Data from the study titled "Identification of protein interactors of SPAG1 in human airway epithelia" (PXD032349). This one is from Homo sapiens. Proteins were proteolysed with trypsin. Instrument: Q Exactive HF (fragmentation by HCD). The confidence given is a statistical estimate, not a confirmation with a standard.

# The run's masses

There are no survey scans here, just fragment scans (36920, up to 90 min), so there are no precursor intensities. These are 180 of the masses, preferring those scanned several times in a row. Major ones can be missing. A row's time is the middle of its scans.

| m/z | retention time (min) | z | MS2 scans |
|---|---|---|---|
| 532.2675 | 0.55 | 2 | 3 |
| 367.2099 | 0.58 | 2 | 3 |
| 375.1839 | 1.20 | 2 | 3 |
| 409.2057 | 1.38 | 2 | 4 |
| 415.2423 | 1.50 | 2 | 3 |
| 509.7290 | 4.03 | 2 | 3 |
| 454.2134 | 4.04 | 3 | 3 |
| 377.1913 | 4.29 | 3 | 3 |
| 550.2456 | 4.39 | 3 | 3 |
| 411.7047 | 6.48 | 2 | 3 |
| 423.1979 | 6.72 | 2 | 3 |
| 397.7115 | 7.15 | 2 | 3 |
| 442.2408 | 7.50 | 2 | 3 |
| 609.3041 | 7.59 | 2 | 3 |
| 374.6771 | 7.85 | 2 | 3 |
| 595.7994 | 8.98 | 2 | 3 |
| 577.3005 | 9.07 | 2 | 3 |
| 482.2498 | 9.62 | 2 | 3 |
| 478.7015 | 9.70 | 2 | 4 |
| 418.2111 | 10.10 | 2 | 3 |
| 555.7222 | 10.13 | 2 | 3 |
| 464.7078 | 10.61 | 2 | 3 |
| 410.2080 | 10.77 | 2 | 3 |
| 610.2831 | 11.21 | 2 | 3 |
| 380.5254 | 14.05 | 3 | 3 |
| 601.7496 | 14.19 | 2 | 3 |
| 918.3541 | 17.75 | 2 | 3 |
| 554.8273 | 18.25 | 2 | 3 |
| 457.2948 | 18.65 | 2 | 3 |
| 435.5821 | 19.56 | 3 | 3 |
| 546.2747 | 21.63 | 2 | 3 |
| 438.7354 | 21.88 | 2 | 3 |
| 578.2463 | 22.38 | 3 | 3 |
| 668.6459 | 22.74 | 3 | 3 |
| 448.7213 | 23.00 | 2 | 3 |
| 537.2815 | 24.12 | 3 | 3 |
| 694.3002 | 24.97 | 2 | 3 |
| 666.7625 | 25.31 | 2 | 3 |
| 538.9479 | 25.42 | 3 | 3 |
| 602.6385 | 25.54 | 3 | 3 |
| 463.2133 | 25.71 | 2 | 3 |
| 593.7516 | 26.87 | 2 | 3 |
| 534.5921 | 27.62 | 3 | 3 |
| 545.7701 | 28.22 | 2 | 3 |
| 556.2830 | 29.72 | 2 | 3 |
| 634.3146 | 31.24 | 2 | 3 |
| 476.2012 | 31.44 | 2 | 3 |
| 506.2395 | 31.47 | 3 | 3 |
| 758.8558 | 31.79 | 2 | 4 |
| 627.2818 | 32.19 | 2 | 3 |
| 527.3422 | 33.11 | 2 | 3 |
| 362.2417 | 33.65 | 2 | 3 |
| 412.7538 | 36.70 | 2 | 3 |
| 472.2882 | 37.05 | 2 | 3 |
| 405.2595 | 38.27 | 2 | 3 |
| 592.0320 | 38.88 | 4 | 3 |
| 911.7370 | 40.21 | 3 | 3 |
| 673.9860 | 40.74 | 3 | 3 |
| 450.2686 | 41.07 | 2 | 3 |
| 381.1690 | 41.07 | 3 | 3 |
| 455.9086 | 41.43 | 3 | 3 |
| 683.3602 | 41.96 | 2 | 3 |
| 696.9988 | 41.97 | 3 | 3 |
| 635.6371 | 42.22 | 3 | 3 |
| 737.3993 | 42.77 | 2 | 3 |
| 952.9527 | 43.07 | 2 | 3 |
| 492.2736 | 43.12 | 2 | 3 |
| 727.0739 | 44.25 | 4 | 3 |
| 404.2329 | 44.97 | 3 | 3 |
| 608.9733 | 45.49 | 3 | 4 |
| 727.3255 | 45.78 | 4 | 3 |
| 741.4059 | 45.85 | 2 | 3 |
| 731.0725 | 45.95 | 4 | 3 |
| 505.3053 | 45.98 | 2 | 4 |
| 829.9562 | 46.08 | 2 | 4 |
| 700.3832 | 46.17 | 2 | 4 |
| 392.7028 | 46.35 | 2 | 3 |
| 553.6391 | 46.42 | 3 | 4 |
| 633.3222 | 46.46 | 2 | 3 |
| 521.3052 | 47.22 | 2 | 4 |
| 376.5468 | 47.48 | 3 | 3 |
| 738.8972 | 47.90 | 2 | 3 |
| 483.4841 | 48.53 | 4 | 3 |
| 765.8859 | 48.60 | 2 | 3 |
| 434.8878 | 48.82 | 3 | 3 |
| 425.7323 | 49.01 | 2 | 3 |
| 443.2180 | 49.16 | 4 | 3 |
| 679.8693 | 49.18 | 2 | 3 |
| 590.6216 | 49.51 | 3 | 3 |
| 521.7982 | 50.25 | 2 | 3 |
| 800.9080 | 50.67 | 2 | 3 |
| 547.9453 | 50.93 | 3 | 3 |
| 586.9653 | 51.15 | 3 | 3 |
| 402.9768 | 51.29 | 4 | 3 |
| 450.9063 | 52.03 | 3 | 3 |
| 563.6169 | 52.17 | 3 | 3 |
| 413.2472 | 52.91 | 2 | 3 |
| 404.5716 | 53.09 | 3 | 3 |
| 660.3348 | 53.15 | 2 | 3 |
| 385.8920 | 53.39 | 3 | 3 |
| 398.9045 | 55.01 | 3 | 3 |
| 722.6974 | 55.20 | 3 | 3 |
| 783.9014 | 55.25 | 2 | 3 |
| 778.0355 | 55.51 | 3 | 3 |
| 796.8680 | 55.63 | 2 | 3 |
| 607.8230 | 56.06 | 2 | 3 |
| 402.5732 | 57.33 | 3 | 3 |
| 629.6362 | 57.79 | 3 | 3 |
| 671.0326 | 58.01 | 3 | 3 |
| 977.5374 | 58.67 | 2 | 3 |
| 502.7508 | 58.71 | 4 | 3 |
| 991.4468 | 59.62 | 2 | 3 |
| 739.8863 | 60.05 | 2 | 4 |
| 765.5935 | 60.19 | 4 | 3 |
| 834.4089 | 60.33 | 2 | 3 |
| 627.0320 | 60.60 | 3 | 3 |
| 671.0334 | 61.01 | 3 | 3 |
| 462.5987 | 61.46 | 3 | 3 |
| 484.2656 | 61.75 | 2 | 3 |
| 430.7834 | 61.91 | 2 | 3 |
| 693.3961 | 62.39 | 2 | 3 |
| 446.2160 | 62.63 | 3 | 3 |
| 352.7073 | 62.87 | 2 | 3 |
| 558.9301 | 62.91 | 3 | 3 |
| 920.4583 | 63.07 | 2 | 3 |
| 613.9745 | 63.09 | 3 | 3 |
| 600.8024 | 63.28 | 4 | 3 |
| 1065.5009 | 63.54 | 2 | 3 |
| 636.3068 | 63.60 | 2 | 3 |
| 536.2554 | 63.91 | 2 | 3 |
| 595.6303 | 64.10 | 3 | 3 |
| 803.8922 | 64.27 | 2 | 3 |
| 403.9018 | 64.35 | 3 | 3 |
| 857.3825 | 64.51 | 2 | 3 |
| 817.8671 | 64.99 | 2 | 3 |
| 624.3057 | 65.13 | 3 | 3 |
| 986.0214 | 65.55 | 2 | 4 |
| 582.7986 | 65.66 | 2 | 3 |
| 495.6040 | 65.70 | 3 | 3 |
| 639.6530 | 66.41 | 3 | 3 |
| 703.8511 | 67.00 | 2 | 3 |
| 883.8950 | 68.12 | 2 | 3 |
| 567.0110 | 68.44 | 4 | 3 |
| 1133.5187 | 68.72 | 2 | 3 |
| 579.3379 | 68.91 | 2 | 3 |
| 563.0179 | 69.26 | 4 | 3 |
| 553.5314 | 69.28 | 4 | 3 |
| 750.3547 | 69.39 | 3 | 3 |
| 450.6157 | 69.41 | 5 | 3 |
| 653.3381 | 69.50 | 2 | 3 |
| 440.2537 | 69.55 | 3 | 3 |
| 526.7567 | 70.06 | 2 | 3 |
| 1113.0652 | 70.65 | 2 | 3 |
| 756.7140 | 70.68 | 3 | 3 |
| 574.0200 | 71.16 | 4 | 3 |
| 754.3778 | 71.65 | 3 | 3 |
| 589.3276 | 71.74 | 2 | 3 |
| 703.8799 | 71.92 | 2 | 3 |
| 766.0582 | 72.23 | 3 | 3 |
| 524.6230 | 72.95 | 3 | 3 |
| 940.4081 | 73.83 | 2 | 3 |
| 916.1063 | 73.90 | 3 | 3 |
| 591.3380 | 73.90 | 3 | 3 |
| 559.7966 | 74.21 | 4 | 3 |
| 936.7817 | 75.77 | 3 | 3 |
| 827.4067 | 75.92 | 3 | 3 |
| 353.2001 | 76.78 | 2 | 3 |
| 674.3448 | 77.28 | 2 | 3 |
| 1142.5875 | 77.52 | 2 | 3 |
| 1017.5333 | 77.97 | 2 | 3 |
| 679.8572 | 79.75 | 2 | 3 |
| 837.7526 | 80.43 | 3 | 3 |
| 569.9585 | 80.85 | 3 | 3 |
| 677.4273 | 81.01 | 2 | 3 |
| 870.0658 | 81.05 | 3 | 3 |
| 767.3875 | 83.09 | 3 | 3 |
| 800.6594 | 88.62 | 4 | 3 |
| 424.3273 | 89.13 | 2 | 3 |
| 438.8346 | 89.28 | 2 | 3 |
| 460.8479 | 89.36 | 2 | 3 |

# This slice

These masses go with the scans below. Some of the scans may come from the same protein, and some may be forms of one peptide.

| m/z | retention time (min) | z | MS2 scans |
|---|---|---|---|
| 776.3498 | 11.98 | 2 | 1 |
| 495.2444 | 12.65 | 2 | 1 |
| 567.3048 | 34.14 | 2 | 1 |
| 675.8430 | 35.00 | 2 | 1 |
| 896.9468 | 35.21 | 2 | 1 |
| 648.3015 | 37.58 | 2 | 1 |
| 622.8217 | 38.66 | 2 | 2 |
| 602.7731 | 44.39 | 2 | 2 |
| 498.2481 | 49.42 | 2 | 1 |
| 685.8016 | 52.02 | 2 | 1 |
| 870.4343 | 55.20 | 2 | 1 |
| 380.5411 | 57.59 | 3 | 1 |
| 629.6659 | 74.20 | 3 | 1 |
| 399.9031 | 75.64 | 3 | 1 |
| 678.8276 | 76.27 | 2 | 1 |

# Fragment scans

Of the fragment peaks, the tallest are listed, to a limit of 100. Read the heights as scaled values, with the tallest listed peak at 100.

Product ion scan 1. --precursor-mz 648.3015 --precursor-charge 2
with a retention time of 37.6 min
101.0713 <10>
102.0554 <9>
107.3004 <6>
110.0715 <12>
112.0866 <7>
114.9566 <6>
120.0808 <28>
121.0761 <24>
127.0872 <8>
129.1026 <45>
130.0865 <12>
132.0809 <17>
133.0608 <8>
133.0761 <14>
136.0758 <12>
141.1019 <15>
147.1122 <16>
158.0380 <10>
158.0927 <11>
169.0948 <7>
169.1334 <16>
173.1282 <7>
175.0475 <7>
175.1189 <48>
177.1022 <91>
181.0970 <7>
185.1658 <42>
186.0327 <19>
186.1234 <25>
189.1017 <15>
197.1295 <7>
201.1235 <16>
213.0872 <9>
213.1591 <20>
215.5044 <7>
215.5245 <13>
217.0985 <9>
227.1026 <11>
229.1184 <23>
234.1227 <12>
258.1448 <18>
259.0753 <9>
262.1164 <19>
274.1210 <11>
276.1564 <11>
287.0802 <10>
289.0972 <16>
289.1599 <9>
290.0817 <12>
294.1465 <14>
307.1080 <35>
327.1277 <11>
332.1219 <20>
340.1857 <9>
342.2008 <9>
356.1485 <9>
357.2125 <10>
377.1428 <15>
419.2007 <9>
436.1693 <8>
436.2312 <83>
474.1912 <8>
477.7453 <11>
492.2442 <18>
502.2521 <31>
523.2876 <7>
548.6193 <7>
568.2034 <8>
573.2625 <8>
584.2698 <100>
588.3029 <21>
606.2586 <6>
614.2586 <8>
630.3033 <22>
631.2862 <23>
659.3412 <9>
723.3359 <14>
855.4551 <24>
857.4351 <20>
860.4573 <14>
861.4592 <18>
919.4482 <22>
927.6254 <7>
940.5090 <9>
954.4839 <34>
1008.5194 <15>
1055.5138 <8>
Ions assigned:
y1	147.1122
y2	294.1465
y6	723.3359
y8	919.4482
b2	262.1164
b3	377.1428
b4	474.1912
b5	573.2625
y1-H2O	129.1026
y1-NH3	130.0865
y8-CH4SO	855.4551
a1	177.1022
a2	234.1227
immonium Q	101.0713
immonium F	120.0808
ID: [+57.0215]-FGDPVVQSDM[+15.9949]K (confidence 0.70)
From: Heat shock 70 kDa protein 1A (HSPA1A, P0DMV8), if the peptide is right

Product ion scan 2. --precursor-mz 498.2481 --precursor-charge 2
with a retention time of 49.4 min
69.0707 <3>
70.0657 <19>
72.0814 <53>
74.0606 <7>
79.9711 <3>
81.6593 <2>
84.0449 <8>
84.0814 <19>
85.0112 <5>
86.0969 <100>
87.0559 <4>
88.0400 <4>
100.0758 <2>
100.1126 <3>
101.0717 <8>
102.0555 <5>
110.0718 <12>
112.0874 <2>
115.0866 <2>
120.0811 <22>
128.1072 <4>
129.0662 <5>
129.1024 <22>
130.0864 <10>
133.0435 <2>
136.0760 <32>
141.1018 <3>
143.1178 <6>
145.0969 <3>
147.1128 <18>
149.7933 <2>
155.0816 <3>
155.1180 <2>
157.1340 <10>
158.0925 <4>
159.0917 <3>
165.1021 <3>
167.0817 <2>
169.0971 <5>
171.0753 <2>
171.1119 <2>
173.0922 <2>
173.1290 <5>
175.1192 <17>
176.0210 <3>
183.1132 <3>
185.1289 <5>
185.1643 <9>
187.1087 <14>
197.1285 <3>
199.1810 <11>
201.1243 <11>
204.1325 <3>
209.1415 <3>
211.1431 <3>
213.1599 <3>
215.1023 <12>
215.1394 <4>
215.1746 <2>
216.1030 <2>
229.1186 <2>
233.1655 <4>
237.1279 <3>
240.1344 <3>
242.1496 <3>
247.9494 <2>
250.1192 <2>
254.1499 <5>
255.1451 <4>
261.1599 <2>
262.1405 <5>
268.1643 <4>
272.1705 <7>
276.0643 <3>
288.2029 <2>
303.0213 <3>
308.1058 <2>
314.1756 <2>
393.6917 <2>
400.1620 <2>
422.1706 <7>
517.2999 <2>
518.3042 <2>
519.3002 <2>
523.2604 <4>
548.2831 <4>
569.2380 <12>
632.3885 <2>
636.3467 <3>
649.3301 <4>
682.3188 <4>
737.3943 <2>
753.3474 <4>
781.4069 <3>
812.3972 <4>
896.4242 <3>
Ions assigned:
y1	147.1128
y2	262.1405
y3	422.1706
y4	569.2380
y5	682.3188
y7	896.4242
b2	215.1023
b3	314.1756
y1-H2O	129.1024
y1-NH3	130.0864
a2	187.1087
immonium V	72.0814
immonium K-NH3	84.0814
immonium L/I	86.0969
immonium D	88.0400
immonium F	120.0811
immonium C(cam)	133.0435
b2 isotope	216.1030
ID: VDVIFC[+57.0215]DK (confidence 0.99)
From: Ubiquitin carboxyl-terminal hydrolase 7 (USP7, Q93009)

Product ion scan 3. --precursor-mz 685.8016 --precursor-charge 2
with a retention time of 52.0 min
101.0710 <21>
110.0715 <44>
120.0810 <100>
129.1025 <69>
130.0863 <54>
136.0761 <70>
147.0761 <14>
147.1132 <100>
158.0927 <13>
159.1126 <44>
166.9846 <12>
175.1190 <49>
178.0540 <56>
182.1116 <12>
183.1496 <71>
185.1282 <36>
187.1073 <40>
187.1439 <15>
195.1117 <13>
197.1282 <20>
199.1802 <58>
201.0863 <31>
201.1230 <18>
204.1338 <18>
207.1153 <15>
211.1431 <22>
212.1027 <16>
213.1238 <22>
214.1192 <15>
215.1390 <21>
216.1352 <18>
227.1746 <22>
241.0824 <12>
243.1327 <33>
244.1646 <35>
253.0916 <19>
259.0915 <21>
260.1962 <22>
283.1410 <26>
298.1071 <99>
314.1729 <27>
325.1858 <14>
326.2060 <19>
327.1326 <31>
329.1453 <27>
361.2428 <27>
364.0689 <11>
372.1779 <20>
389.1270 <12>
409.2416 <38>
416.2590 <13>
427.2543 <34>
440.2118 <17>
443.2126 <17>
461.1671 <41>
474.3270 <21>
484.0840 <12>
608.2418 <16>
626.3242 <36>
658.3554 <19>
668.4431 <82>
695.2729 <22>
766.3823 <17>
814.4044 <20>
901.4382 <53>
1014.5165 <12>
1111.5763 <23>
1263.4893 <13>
Ions assigned:
y1	147.1132
y2	298.1071
y3	461.1671
y4	608.2418
y5	695.2729
b2	212.1027
b3	325.1858
b4	440.2118
y1-H2O	129.1025
y1-NH3	130.0863
immonium H	110.0715
immonium F	120.0810
immonium Y	136.0761
ID: NPIDHVSFYC[+47.9847]K (confidence 0.90)
From: Deoxynucleoside triphosphate triphosphohydrolase SAMHD1 (SAMHD1, Q9Y3Z3)

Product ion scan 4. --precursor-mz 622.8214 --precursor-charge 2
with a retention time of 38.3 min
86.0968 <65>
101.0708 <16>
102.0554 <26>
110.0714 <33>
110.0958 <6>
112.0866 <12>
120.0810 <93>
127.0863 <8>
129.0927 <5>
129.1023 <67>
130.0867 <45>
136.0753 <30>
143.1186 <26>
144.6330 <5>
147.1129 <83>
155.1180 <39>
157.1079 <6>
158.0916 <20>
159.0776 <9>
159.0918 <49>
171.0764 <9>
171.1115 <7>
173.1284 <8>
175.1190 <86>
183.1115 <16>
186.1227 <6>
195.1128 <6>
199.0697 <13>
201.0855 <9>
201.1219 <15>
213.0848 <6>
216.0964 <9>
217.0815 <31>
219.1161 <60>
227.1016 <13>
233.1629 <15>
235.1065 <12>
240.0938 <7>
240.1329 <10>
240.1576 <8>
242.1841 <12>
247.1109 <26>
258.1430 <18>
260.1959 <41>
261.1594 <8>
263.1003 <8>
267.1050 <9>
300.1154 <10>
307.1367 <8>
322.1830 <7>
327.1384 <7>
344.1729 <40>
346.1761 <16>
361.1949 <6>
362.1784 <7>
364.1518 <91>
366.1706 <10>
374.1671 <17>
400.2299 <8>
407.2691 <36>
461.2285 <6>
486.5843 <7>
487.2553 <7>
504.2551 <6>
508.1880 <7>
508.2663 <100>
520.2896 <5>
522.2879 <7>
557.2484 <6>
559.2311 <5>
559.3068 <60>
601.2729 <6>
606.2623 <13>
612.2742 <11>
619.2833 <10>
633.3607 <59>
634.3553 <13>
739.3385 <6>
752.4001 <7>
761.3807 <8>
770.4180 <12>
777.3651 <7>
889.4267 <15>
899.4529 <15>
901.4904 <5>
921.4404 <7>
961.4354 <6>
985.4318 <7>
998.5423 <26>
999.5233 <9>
Ions assigned:
y1	147.1129
y2	260.1959
y3	407.2691
y5	633.3607
y6	770.4180
y7	899.4529
y8	998.5423
b2	247.1109
b3	346.1761
b5	612.2742
b8	985.4318
y1-H2O	129.1023
y1-NH3	130.0867
y2-H2O	242.1841
y6-H2O	752.4001
b2-CH4SO	183.1115
b8-CH4SO	921.4404
a2	219.1161
PEF internal	374.1671
PEFL internal	487.2553
immonium L/I	86.0968
immonium E	102.0554
immonium H	110.0714
immonium F	120.0810
ID: M[+15.9949]VVEHPEFLK (confidence 0.99)
From: Gelsolin (GSN, P06396)

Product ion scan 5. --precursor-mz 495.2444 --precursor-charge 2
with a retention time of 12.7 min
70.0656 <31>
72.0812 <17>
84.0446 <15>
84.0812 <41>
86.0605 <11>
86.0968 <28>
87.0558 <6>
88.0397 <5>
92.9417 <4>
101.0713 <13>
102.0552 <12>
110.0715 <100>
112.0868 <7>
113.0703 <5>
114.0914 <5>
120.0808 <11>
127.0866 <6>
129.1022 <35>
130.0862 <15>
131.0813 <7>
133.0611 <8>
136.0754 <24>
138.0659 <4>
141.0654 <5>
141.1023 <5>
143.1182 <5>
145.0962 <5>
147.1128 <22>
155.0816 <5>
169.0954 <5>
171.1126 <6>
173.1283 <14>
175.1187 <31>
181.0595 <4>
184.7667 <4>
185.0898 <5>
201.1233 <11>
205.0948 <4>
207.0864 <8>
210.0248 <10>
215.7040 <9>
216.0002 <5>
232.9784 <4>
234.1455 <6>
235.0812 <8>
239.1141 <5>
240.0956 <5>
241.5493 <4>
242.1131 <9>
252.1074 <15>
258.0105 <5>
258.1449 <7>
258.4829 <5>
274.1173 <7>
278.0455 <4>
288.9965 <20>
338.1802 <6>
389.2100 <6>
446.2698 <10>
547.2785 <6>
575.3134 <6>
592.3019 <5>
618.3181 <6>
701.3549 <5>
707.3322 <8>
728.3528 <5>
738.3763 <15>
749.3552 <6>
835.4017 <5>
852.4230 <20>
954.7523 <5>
Ions assigned:
y1	175.1187
y4	446.2698
y5	575.3134
y6	738.3763
y7	852.4230
b2	252.1074
y7-NH3	835.4017
b2-NH3	235.0812
immonium E-H2O	84.0446
immonium L/I	86.0968
immonium N	87.0558
immonium E	102.0552
immonium H	110.0715
immonium R-NH3	112.0868
immonium Y	136.0754
ID: HNYEGTLR (confidence 0.90)
From: Ubiquitin carboxyl-terminal hydrolase 7 (USP7, Q93009)

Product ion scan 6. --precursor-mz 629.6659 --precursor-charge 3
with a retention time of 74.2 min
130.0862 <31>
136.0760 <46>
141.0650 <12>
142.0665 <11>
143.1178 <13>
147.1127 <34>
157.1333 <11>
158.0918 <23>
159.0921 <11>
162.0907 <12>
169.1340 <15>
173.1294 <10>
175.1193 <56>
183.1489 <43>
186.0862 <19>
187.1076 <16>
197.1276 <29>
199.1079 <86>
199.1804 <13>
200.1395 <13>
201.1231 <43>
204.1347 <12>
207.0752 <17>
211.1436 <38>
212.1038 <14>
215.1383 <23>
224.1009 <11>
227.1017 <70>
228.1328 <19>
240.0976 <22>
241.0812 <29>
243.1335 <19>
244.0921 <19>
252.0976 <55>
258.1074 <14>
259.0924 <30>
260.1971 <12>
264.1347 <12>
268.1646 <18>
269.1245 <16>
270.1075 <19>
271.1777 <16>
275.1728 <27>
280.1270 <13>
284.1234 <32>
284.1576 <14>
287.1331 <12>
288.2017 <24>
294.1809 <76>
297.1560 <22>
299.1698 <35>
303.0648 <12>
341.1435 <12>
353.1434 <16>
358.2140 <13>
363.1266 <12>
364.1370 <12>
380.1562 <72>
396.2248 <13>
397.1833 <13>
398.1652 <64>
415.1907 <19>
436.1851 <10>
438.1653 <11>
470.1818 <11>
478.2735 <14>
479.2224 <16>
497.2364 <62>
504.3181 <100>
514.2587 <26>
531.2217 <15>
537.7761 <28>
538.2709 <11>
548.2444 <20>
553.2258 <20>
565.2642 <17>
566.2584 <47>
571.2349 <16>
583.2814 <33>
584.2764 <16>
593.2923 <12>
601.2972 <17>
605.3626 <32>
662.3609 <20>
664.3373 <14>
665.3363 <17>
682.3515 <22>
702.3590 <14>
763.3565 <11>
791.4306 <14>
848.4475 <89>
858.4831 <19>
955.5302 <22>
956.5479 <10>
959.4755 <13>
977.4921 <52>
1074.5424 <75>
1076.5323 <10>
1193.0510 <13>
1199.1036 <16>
Ions assigned:
y1	147.1127
y2	294.1809
y3^2	204.1347
y4	504.3181
y5	605.3626
y7	791.4306
y7^2	396.2248
y8	848.4475
y9	977.4921
y10	1074.5424
y10^2	537.7761
b1	186.0862
b2	287.1331
b3	415.1907
b4	514.2587
b5	601.2972
y1-NH3	130.0862
y9-H2O	959.4755
b2-H2O	269.1245
b2-NH3	270.1075
b3-H2O	397.1833
b3-NH3	398.1652
b4-NH3	497.2364
b5-H2O	583.2814
b5-NH3	584.2764
b6-H2O	682.3515
a1	158.0918
EGG internal	244.0921
PEG internal	284.1234
PEGG internal	341.1435
PLF internal	358.2140
PEGGET internal	571.2349
ID: [+57.0215]-QTQVSVLPEGGETPLFK (confidence 0.85)
From: Gelsolin (GSN, P06396)

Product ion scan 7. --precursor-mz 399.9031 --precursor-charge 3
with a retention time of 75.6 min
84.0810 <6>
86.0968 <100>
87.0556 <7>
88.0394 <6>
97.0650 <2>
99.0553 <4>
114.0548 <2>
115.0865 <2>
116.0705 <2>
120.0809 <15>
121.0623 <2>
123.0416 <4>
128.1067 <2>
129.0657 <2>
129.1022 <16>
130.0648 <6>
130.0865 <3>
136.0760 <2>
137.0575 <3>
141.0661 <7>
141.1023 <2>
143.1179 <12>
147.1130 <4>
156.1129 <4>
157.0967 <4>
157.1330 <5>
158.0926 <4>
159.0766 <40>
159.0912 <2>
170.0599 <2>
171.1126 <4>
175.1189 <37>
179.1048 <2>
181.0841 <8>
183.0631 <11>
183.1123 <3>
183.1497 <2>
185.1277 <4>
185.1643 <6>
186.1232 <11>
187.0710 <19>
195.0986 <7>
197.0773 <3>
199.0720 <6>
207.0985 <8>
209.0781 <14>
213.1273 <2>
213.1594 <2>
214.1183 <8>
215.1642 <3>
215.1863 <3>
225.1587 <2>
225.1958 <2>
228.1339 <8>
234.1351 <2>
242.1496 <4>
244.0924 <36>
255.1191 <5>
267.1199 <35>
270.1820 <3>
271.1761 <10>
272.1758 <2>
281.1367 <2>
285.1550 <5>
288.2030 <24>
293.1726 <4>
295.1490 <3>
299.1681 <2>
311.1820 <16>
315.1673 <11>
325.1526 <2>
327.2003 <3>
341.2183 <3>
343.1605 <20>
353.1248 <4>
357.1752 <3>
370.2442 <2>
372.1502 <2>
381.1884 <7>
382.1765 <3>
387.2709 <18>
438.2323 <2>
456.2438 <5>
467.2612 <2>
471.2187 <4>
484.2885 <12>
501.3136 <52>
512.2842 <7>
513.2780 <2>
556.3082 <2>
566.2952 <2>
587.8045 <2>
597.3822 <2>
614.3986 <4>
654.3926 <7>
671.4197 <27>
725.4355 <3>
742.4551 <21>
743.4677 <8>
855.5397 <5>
Ions assigned:
y1	175.1189
y2	288.2030
y3	387.2709
y4	501.3136
y5	614.3986
y6	671.4197
y7	742.4551
y8	855.5397
b2	187.0710
b3	244.0924
b4	343.1605
b5	456.2438
y1-NH3	158.0926
y2-NH3	271.1761
y3-NH3	370.2442
y4-NH3	484.2885
y6-NH3	654.3926
y7-NH3	725.4355
b4-H2O	325.1526
b5-H2O	438.2323
b7-H2O	566.2952
a1	88.0394
a2	159.0766
a4	315.1673
AG internal	129.0657
GV-CO internal	129.1022
GL-CO internal	143.1179
GV internal	157.0967
IA-CO internal	157.1330
GL internal	171.1126
IA internal	185.1277
VI-CO internal	185.1643
NV-CO internal	186.1232
VI internal	213.1594
NV internal	214.1183
LN internal	228.1339
IAG internal	242.1496
GVI internal	270.1820
GLN internal	285.1550
LNV internal	327.2003
AGVI internal	341.2183
immonium L/I	86.0968
immonium N	87.0556
ID: DAGVIAGLNVLR (confidence 0.99)
From: Heat shock 70 kDa protein 1A (HSPA1A, P0DMV8) (or a close relative)

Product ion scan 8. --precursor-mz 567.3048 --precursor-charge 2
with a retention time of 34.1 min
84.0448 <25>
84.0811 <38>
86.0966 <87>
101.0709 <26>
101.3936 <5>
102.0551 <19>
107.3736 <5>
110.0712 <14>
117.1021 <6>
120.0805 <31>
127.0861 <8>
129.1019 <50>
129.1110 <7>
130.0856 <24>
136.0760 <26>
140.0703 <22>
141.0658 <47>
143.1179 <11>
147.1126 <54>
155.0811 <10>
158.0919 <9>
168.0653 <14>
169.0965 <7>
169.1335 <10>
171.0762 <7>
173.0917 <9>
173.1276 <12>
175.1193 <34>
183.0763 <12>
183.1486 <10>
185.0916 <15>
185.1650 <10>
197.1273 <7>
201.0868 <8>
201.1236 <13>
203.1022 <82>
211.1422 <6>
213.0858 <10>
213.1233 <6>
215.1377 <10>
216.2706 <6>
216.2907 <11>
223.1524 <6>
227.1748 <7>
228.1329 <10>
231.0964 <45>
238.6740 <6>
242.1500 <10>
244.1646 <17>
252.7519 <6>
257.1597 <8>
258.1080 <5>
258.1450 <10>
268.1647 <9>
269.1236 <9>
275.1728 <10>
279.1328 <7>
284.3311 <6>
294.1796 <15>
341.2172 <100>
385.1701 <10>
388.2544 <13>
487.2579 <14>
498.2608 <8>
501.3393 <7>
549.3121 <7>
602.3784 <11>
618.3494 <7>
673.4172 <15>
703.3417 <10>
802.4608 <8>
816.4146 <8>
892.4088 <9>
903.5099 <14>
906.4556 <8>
Ions assigned:
y1	147.1126
y2	275.1728
y3	388.2544
y4	501.3393
y5	602.3784
y6	673.4172
y7	802.4608
y8	903.5099
b2	231.0964
y1-H2O	129.1019
y1-NH3	130.0856
y2-H2O	257.1597
y2-NH3	258.1450
b2-H2O	213.0858
a2	203.1022
immonium E-H2O	84.0448
immonium K-NH3	84.0811
immonium L/I	86.0966
immonium Q	101.0709
immonium E	102.0551
ID: TETEATLLQK (confidence 0.99)
From: Coiled-coil domain-containing protein 40 (CCDC40, Q4G0X9)

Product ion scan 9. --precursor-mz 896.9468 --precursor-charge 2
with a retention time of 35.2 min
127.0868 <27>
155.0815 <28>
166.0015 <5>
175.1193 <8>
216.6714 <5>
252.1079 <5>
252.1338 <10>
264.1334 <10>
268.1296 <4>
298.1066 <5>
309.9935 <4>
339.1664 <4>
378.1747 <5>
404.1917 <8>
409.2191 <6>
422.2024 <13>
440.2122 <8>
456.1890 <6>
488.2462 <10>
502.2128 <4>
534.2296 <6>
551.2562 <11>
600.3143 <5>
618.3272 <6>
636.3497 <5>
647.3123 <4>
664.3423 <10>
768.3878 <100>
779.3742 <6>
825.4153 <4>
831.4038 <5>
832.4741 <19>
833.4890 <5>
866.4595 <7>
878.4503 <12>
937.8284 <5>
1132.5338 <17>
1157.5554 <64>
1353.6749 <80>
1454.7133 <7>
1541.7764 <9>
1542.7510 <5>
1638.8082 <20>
Ions assigned:
y1	175.1193
y4	488.2462
y10	1157.5554
y12	1353.6749
y13	1454.7133
y15	1638.8082
b2	155.0815
b3	252.1338
b4	339.1664
b5	440.2122
b5-H2O	422.2024
b7-H2O	618.3272
a2	127.0868
ID: GPPSTPVPTQTQNPESR (confidence 0.99)
From: Protein cordon-bleu (COBL, O75128)

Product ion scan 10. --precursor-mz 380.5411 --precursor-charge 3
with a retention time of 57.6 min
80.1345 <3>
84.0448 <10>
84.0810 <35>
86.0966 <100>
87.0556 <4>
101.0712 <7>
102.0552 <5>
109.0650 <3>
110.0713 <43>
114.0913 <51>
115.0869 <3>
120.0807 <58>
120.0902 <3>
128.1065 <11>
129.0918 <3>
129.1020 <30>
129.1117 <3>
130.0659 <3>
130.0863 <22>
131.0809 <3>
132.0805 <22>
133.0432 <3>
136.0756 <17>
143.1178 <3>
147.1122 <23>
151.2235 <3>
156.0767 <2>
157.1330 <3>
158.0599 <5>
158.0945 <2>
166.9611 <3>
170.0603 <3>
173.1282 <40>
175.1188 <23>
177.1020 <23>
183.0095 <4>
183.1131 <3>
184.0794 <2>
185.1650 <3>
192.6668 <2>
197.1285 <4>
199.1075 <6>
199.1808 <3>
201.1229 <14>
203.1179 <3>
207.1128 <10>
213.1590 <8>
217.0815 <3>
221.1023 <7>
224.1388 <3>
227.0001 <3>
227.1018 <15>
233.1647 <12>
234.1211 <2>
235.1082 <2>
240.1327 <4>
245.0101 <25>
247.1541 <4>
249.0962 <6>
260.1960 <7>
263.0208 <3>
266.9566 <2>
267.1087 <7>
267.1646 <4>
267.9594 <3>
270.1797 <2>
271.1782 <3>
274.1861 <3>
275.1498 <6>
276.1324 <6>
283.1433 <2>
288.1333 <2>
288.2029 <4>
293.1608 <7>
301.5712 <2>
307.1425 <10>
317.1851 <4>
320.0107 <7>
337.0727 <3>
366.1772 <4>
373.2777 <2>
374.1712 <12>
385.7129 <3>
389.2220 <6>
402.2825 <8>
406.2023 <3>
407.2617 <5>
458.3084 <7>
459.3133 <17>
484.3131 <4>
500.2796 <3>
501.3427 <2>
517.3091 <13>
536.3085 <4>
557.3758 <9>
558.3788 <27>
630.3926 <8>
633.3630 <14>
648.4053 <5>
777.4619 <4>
Against scan 4, the neutral mass is about 105.03 Da lighter. Recurring here: scan 4's y1, y2, y3 and y5.
Ions assigned:
y1	147.1122
y2	260.1960
y3	407.2617
y4	536.3085
y5	633.3630
y5^2	317.1851
y6^2	385.7129
y1-H2O	129.1020
y1-NH3	130.0863
a1	114.0913
a2	213.1590
VEH internal	366.1772
PEF internal	374.1712
immonium E-H2O	84.0448
immonium K-NH3	84.0810
immonium L/I	86.0966
immonium E	102.0552
immonium H	110.0713
immonium F	120.0807
ID: [+42.0106]-VVEHPEFLK (confidence 0.99)
From: Gelsolin (GSN, P06396)

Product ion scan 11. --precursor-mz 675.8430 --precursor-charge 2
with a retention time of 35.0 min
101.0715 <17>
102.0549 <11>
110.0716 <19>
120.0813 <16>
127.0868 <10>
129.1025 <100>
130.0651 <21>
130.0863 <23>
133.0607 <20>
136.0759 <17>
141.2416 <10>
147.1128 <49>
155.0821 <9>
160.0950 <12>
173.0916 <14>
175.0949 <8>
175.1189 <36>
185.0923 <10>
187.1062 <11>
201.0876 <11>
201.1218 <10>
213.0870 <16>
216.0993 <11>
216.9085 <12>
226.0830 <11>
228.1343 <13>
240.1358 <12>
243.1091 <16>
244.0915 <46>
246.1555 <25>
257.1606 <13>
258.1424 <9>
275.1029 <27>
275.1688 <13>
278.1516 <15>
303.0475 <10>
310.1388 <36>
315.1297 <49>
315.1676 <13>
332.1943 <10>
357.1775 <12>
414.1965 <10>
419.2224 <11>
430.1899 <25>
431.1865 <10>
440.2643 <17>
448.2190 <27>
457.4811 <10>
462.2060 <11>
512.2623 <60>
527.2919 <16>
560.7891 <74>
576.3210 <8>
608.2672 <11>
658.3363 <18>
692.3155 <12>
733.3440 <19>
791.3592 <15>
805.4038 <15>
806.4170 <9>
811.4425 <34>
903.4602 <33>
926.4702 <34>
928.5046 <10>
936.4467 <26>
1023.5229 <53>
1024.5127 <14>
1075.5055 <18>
Ions assigned:
y1	147.1128
y2	278.1516
y5	608.2672
y7	806.4170
y8	903.4602
y10	1075.5055
b4	448.2190
y1-H2O	129.1025
y1-NH3	130.0863
y4-H2O	462.2060
b4-NH3	431.1865
immonium Q	101.0715
immonium F	120.0813
ID: KFGDPVVQSDMK (confidence 0.99)
From: Heat shock 70 kDa protein 1A (HSPA1A, P0DMV8)

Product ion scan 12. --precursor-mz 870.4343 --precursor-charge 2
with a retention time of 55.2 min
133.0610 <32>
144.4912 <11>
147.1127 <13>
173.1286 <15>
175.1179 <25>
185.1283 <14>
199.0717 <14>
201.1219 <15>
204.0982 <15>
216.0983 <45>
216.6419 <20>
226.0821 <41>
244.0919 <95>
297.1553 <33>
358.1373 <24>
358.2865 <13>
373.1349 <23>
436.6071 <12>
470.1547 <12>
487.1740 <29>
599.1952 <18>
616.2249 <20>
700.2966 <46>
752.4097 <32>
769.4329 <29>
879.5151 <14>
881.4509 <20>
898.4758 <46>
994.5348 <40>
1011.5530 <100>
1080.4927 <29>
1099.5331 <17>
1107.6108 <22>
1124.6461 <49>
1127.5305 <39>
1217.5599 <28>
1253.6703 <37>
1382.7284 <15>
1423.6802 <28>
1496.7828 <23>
Ions assigned:
y1	133.0610
y2	204.0982
y7	769.4329
y8	898.4758
y9	1011.5530
y10	1124.6461
y11	1253.6703
y12	1382.7284
y13	1496.7828
b2	244.0919
b3	358.1373
b4	487.1740
b5	616.2249
b9	1127.5305
b12	1423.6802
y7-NH3	752.4097
y8-NH3	881.4509
y9-NH3	994.5348
y10-NH3	1107.6108
b2-H2O	226.0821
b4-NH3	470.1547
b5-NH3	599.1952
a2	216.0983
a9	1099.5331
LA internal	185.1283
PAQ internal	297.1553
ENE internal	373.1349
ID: NENEEILERPAQLAN (confidence 0.99)
From: LIM domain and actin-binding protein 1 (LIMA1, Q9UHB6)

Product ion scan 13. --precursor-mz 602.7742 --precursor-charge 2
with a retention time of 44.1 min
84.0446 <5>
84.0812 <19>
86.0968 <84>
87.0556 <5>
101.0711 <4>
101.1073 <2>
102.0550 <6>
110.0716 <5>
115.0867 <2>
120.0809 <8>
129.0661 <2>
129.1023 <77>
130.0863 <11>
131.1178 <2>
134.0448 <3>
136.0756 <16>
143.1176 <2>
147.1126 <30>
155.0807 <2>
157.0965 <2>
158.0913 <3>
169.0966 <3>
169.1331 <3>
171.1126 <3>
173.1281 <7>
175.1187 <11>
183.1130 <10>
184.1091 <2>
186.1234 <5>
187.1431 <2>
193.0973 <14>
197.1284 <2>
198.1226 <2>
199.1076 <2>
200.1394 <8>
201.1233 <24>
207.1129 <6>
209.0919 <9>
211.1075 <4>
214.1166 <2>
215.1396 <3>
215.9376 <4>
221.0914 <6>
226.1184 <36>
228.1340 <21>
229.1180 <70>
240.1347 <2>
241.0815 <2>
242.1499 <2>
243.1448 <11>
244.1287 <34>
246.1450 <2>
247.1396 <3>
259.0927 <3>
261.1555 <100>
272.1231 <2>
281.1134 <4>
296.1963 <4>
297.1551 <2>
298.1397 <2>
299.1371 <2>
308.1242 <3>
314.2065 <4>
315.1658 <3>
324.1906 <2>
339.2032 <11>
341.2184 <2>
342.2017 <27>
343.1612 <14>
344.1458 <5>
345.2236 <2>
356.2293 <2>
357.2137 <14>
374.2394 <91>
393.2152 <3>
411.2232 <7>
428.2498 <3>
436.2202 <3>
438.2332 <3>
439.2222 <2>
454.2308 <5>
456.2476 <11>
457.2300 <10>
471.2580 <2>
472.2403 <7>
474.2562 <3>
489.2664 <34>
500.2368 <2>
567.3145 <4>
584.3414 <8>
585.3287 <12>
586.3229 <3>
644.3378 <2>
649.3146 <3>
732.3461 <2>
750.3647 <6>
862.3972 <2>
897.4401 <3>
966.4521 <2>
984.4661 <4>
Ions assigned: none made
ID: unknown

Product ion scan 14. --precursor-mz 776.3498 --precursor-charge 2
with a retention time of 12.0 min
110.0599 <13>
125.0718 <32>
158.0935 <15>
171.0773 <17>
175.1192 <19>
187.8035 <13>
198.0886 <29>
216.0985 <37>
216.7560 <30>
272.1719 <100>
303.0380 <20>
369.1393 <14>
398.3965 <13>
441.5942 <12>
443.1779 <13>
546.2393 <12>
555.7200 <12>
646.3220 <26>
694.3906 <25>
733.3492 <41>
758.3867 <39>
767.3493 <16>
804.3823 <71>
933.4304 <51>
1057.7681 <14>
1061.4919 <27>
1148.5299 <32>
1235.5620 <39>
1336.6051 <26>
Ions assigned:
y1	175.1192
y2	272.1719
y6	646.3220
y7	733.3492
y8	804.3823
y9	933.4304
y10	1061.4919
y11	1148.5299
y12	1235.5620
y13	1336.6051
b2	216.0985
y1-NH3	158.0935
b2-H2O	198.0886
precursor-H2O^2	767.3493
ID: QSTSSQEASSASEPR (confidence 0.99)
From: Protein cordon-bleu (COBL, O75128)

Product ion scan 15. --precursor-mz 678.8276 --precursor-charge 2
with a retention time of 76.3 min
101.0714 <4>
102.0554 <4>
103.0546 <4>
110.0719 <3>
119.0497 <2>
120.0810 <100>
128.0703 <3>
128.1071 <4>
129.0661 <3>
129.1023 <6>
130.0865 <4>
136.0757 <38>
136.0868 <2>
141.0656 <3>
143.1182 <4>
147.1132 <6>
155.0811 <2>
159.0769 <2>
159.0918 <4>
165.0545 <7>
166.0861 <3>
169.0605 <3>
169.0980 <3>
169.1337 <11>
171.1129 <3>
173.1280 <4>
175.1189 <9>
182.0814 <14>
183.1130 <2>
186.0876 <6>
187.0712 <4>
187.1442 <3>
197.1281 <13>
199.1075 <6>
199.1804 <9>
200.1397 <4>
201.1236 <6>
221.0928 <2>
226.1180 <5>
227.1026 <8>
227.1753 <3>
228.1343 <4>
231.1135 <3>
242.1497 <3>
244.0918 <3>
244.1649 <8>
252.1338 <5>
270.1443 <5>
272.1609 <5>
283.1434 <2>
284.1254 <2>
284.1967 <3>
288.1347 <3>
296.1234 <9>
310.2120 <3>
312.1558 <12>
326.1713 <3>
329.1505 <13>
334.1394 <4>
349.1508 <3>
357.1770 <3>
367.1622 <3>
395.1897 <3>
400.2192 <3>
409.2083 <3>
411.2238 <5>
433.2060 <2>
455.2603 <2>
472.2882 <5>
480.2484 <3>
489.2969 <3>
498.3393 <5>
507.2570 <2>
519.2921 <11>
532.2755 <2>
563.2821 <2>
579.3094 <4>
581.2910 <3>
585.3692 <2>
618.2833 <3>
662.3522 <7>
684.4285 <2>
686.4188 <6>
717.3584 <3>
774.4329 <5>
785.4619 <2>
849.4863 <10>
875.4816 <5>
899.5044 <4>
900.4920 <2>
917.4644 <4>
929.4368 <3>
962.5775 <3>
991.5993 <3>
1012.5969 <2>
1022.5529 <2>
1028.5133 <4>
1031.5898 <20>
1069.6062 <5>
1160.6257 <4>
Ions assigned:
y1	182.0814
y2	329.1505
b2	197.1281
b4	411.2238
b6	579.3094
b10	1028.5133
b7-H2O	662.3522
a2	169.1337
PAT-H2O internal	252.1338
PAT internal	270.1443
DPA internal	284.1254
PVD internal	312.1558
YGQ internal	349.1508
PVDP internal	409.2083
PATY internal	433.2060
PVDPA internal	480.2484
PVDPAT internal	581.2910
immonium Q	101.0714
immonium F	120.0810
immonium Y	136.0757
ID: VPVDPATYGQFY (confidence 0.70)
From: Gelsolin (GSN, P06396), if the peptide is right

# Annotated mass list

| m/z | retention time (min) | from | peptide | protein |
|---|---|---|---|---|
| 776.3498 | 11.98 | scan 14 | QSTSSQEASSASEPR | COBL |
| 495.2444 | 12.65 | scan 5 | HNYEGTLR | USP7 |
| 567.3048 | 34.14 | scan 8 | TETEATLLQK | CCDC40 |
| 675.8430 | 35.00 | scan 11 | KFGDPVVQSDMK | HSPA1A |
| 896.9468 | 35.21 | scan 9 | GPPSTPVPTQTQNPESR | COBL |
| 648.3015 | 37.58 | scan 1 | [+57.0215]-FGDPVVQSDM[+15.9949]K (uncertain) | HSPA1A, if the peptide is right |
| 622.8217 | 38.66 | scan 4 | M[+15.9949]VVEHPEFLK | GSN |
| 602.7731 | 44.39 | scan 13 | unknown | - |
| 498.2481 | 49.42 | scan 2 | VDVIFC[+57.0215]DK | USP7 |
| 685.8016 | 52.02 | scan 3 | NPIDHVSFYC[+47.9847]K | SAMHD1 |
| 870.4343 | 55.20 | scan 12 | NENEEILERPAQLAN | LIMA1 |
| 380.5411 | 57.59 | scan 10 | [+42.0106]-VVEHPEFLK | GSN |
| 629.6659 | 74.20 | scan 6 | [+57.0215]-QTQVSVLPEGGETPLFK | GSN |
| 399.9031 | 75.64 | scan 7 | DAGVIAGLNVLR | HSPA1A (or a close relative) |
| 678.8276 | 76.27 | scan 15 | VPVDPATYGQFY (uncertain) | GSN, if the peptide is right |

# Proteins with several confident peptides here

- Scans 2 and 5: 2 peptides of Ubiquitin carboxyl-terminal hydrolase 7 (USP7, Q93009). These scans cover residues 794-801 and 855-862 of its 1102 residues.
- Scans 4, 6 and 10: 3 peptides of Gelsolin (GSN, P06396). These scans cover residues 52-61 and 374-390 of its 782 residues. Scan 15 may belong here too.
- Scans 7 and 11: 2 peptides of Heat shock 70 kDa protein 1A (HSPA1A, P0DMV8). These scans cover residues 77-88 and 160-171 of its 641 residues. 1 of the peptides could also come from a close relative. Scan 1 may belong here too.
- Scans 9 and 14: 2 peptides of Protein cordon-bleu (COBL, O75128). These scans cover residues 790-806 and 999-1013 of its 1261 residues.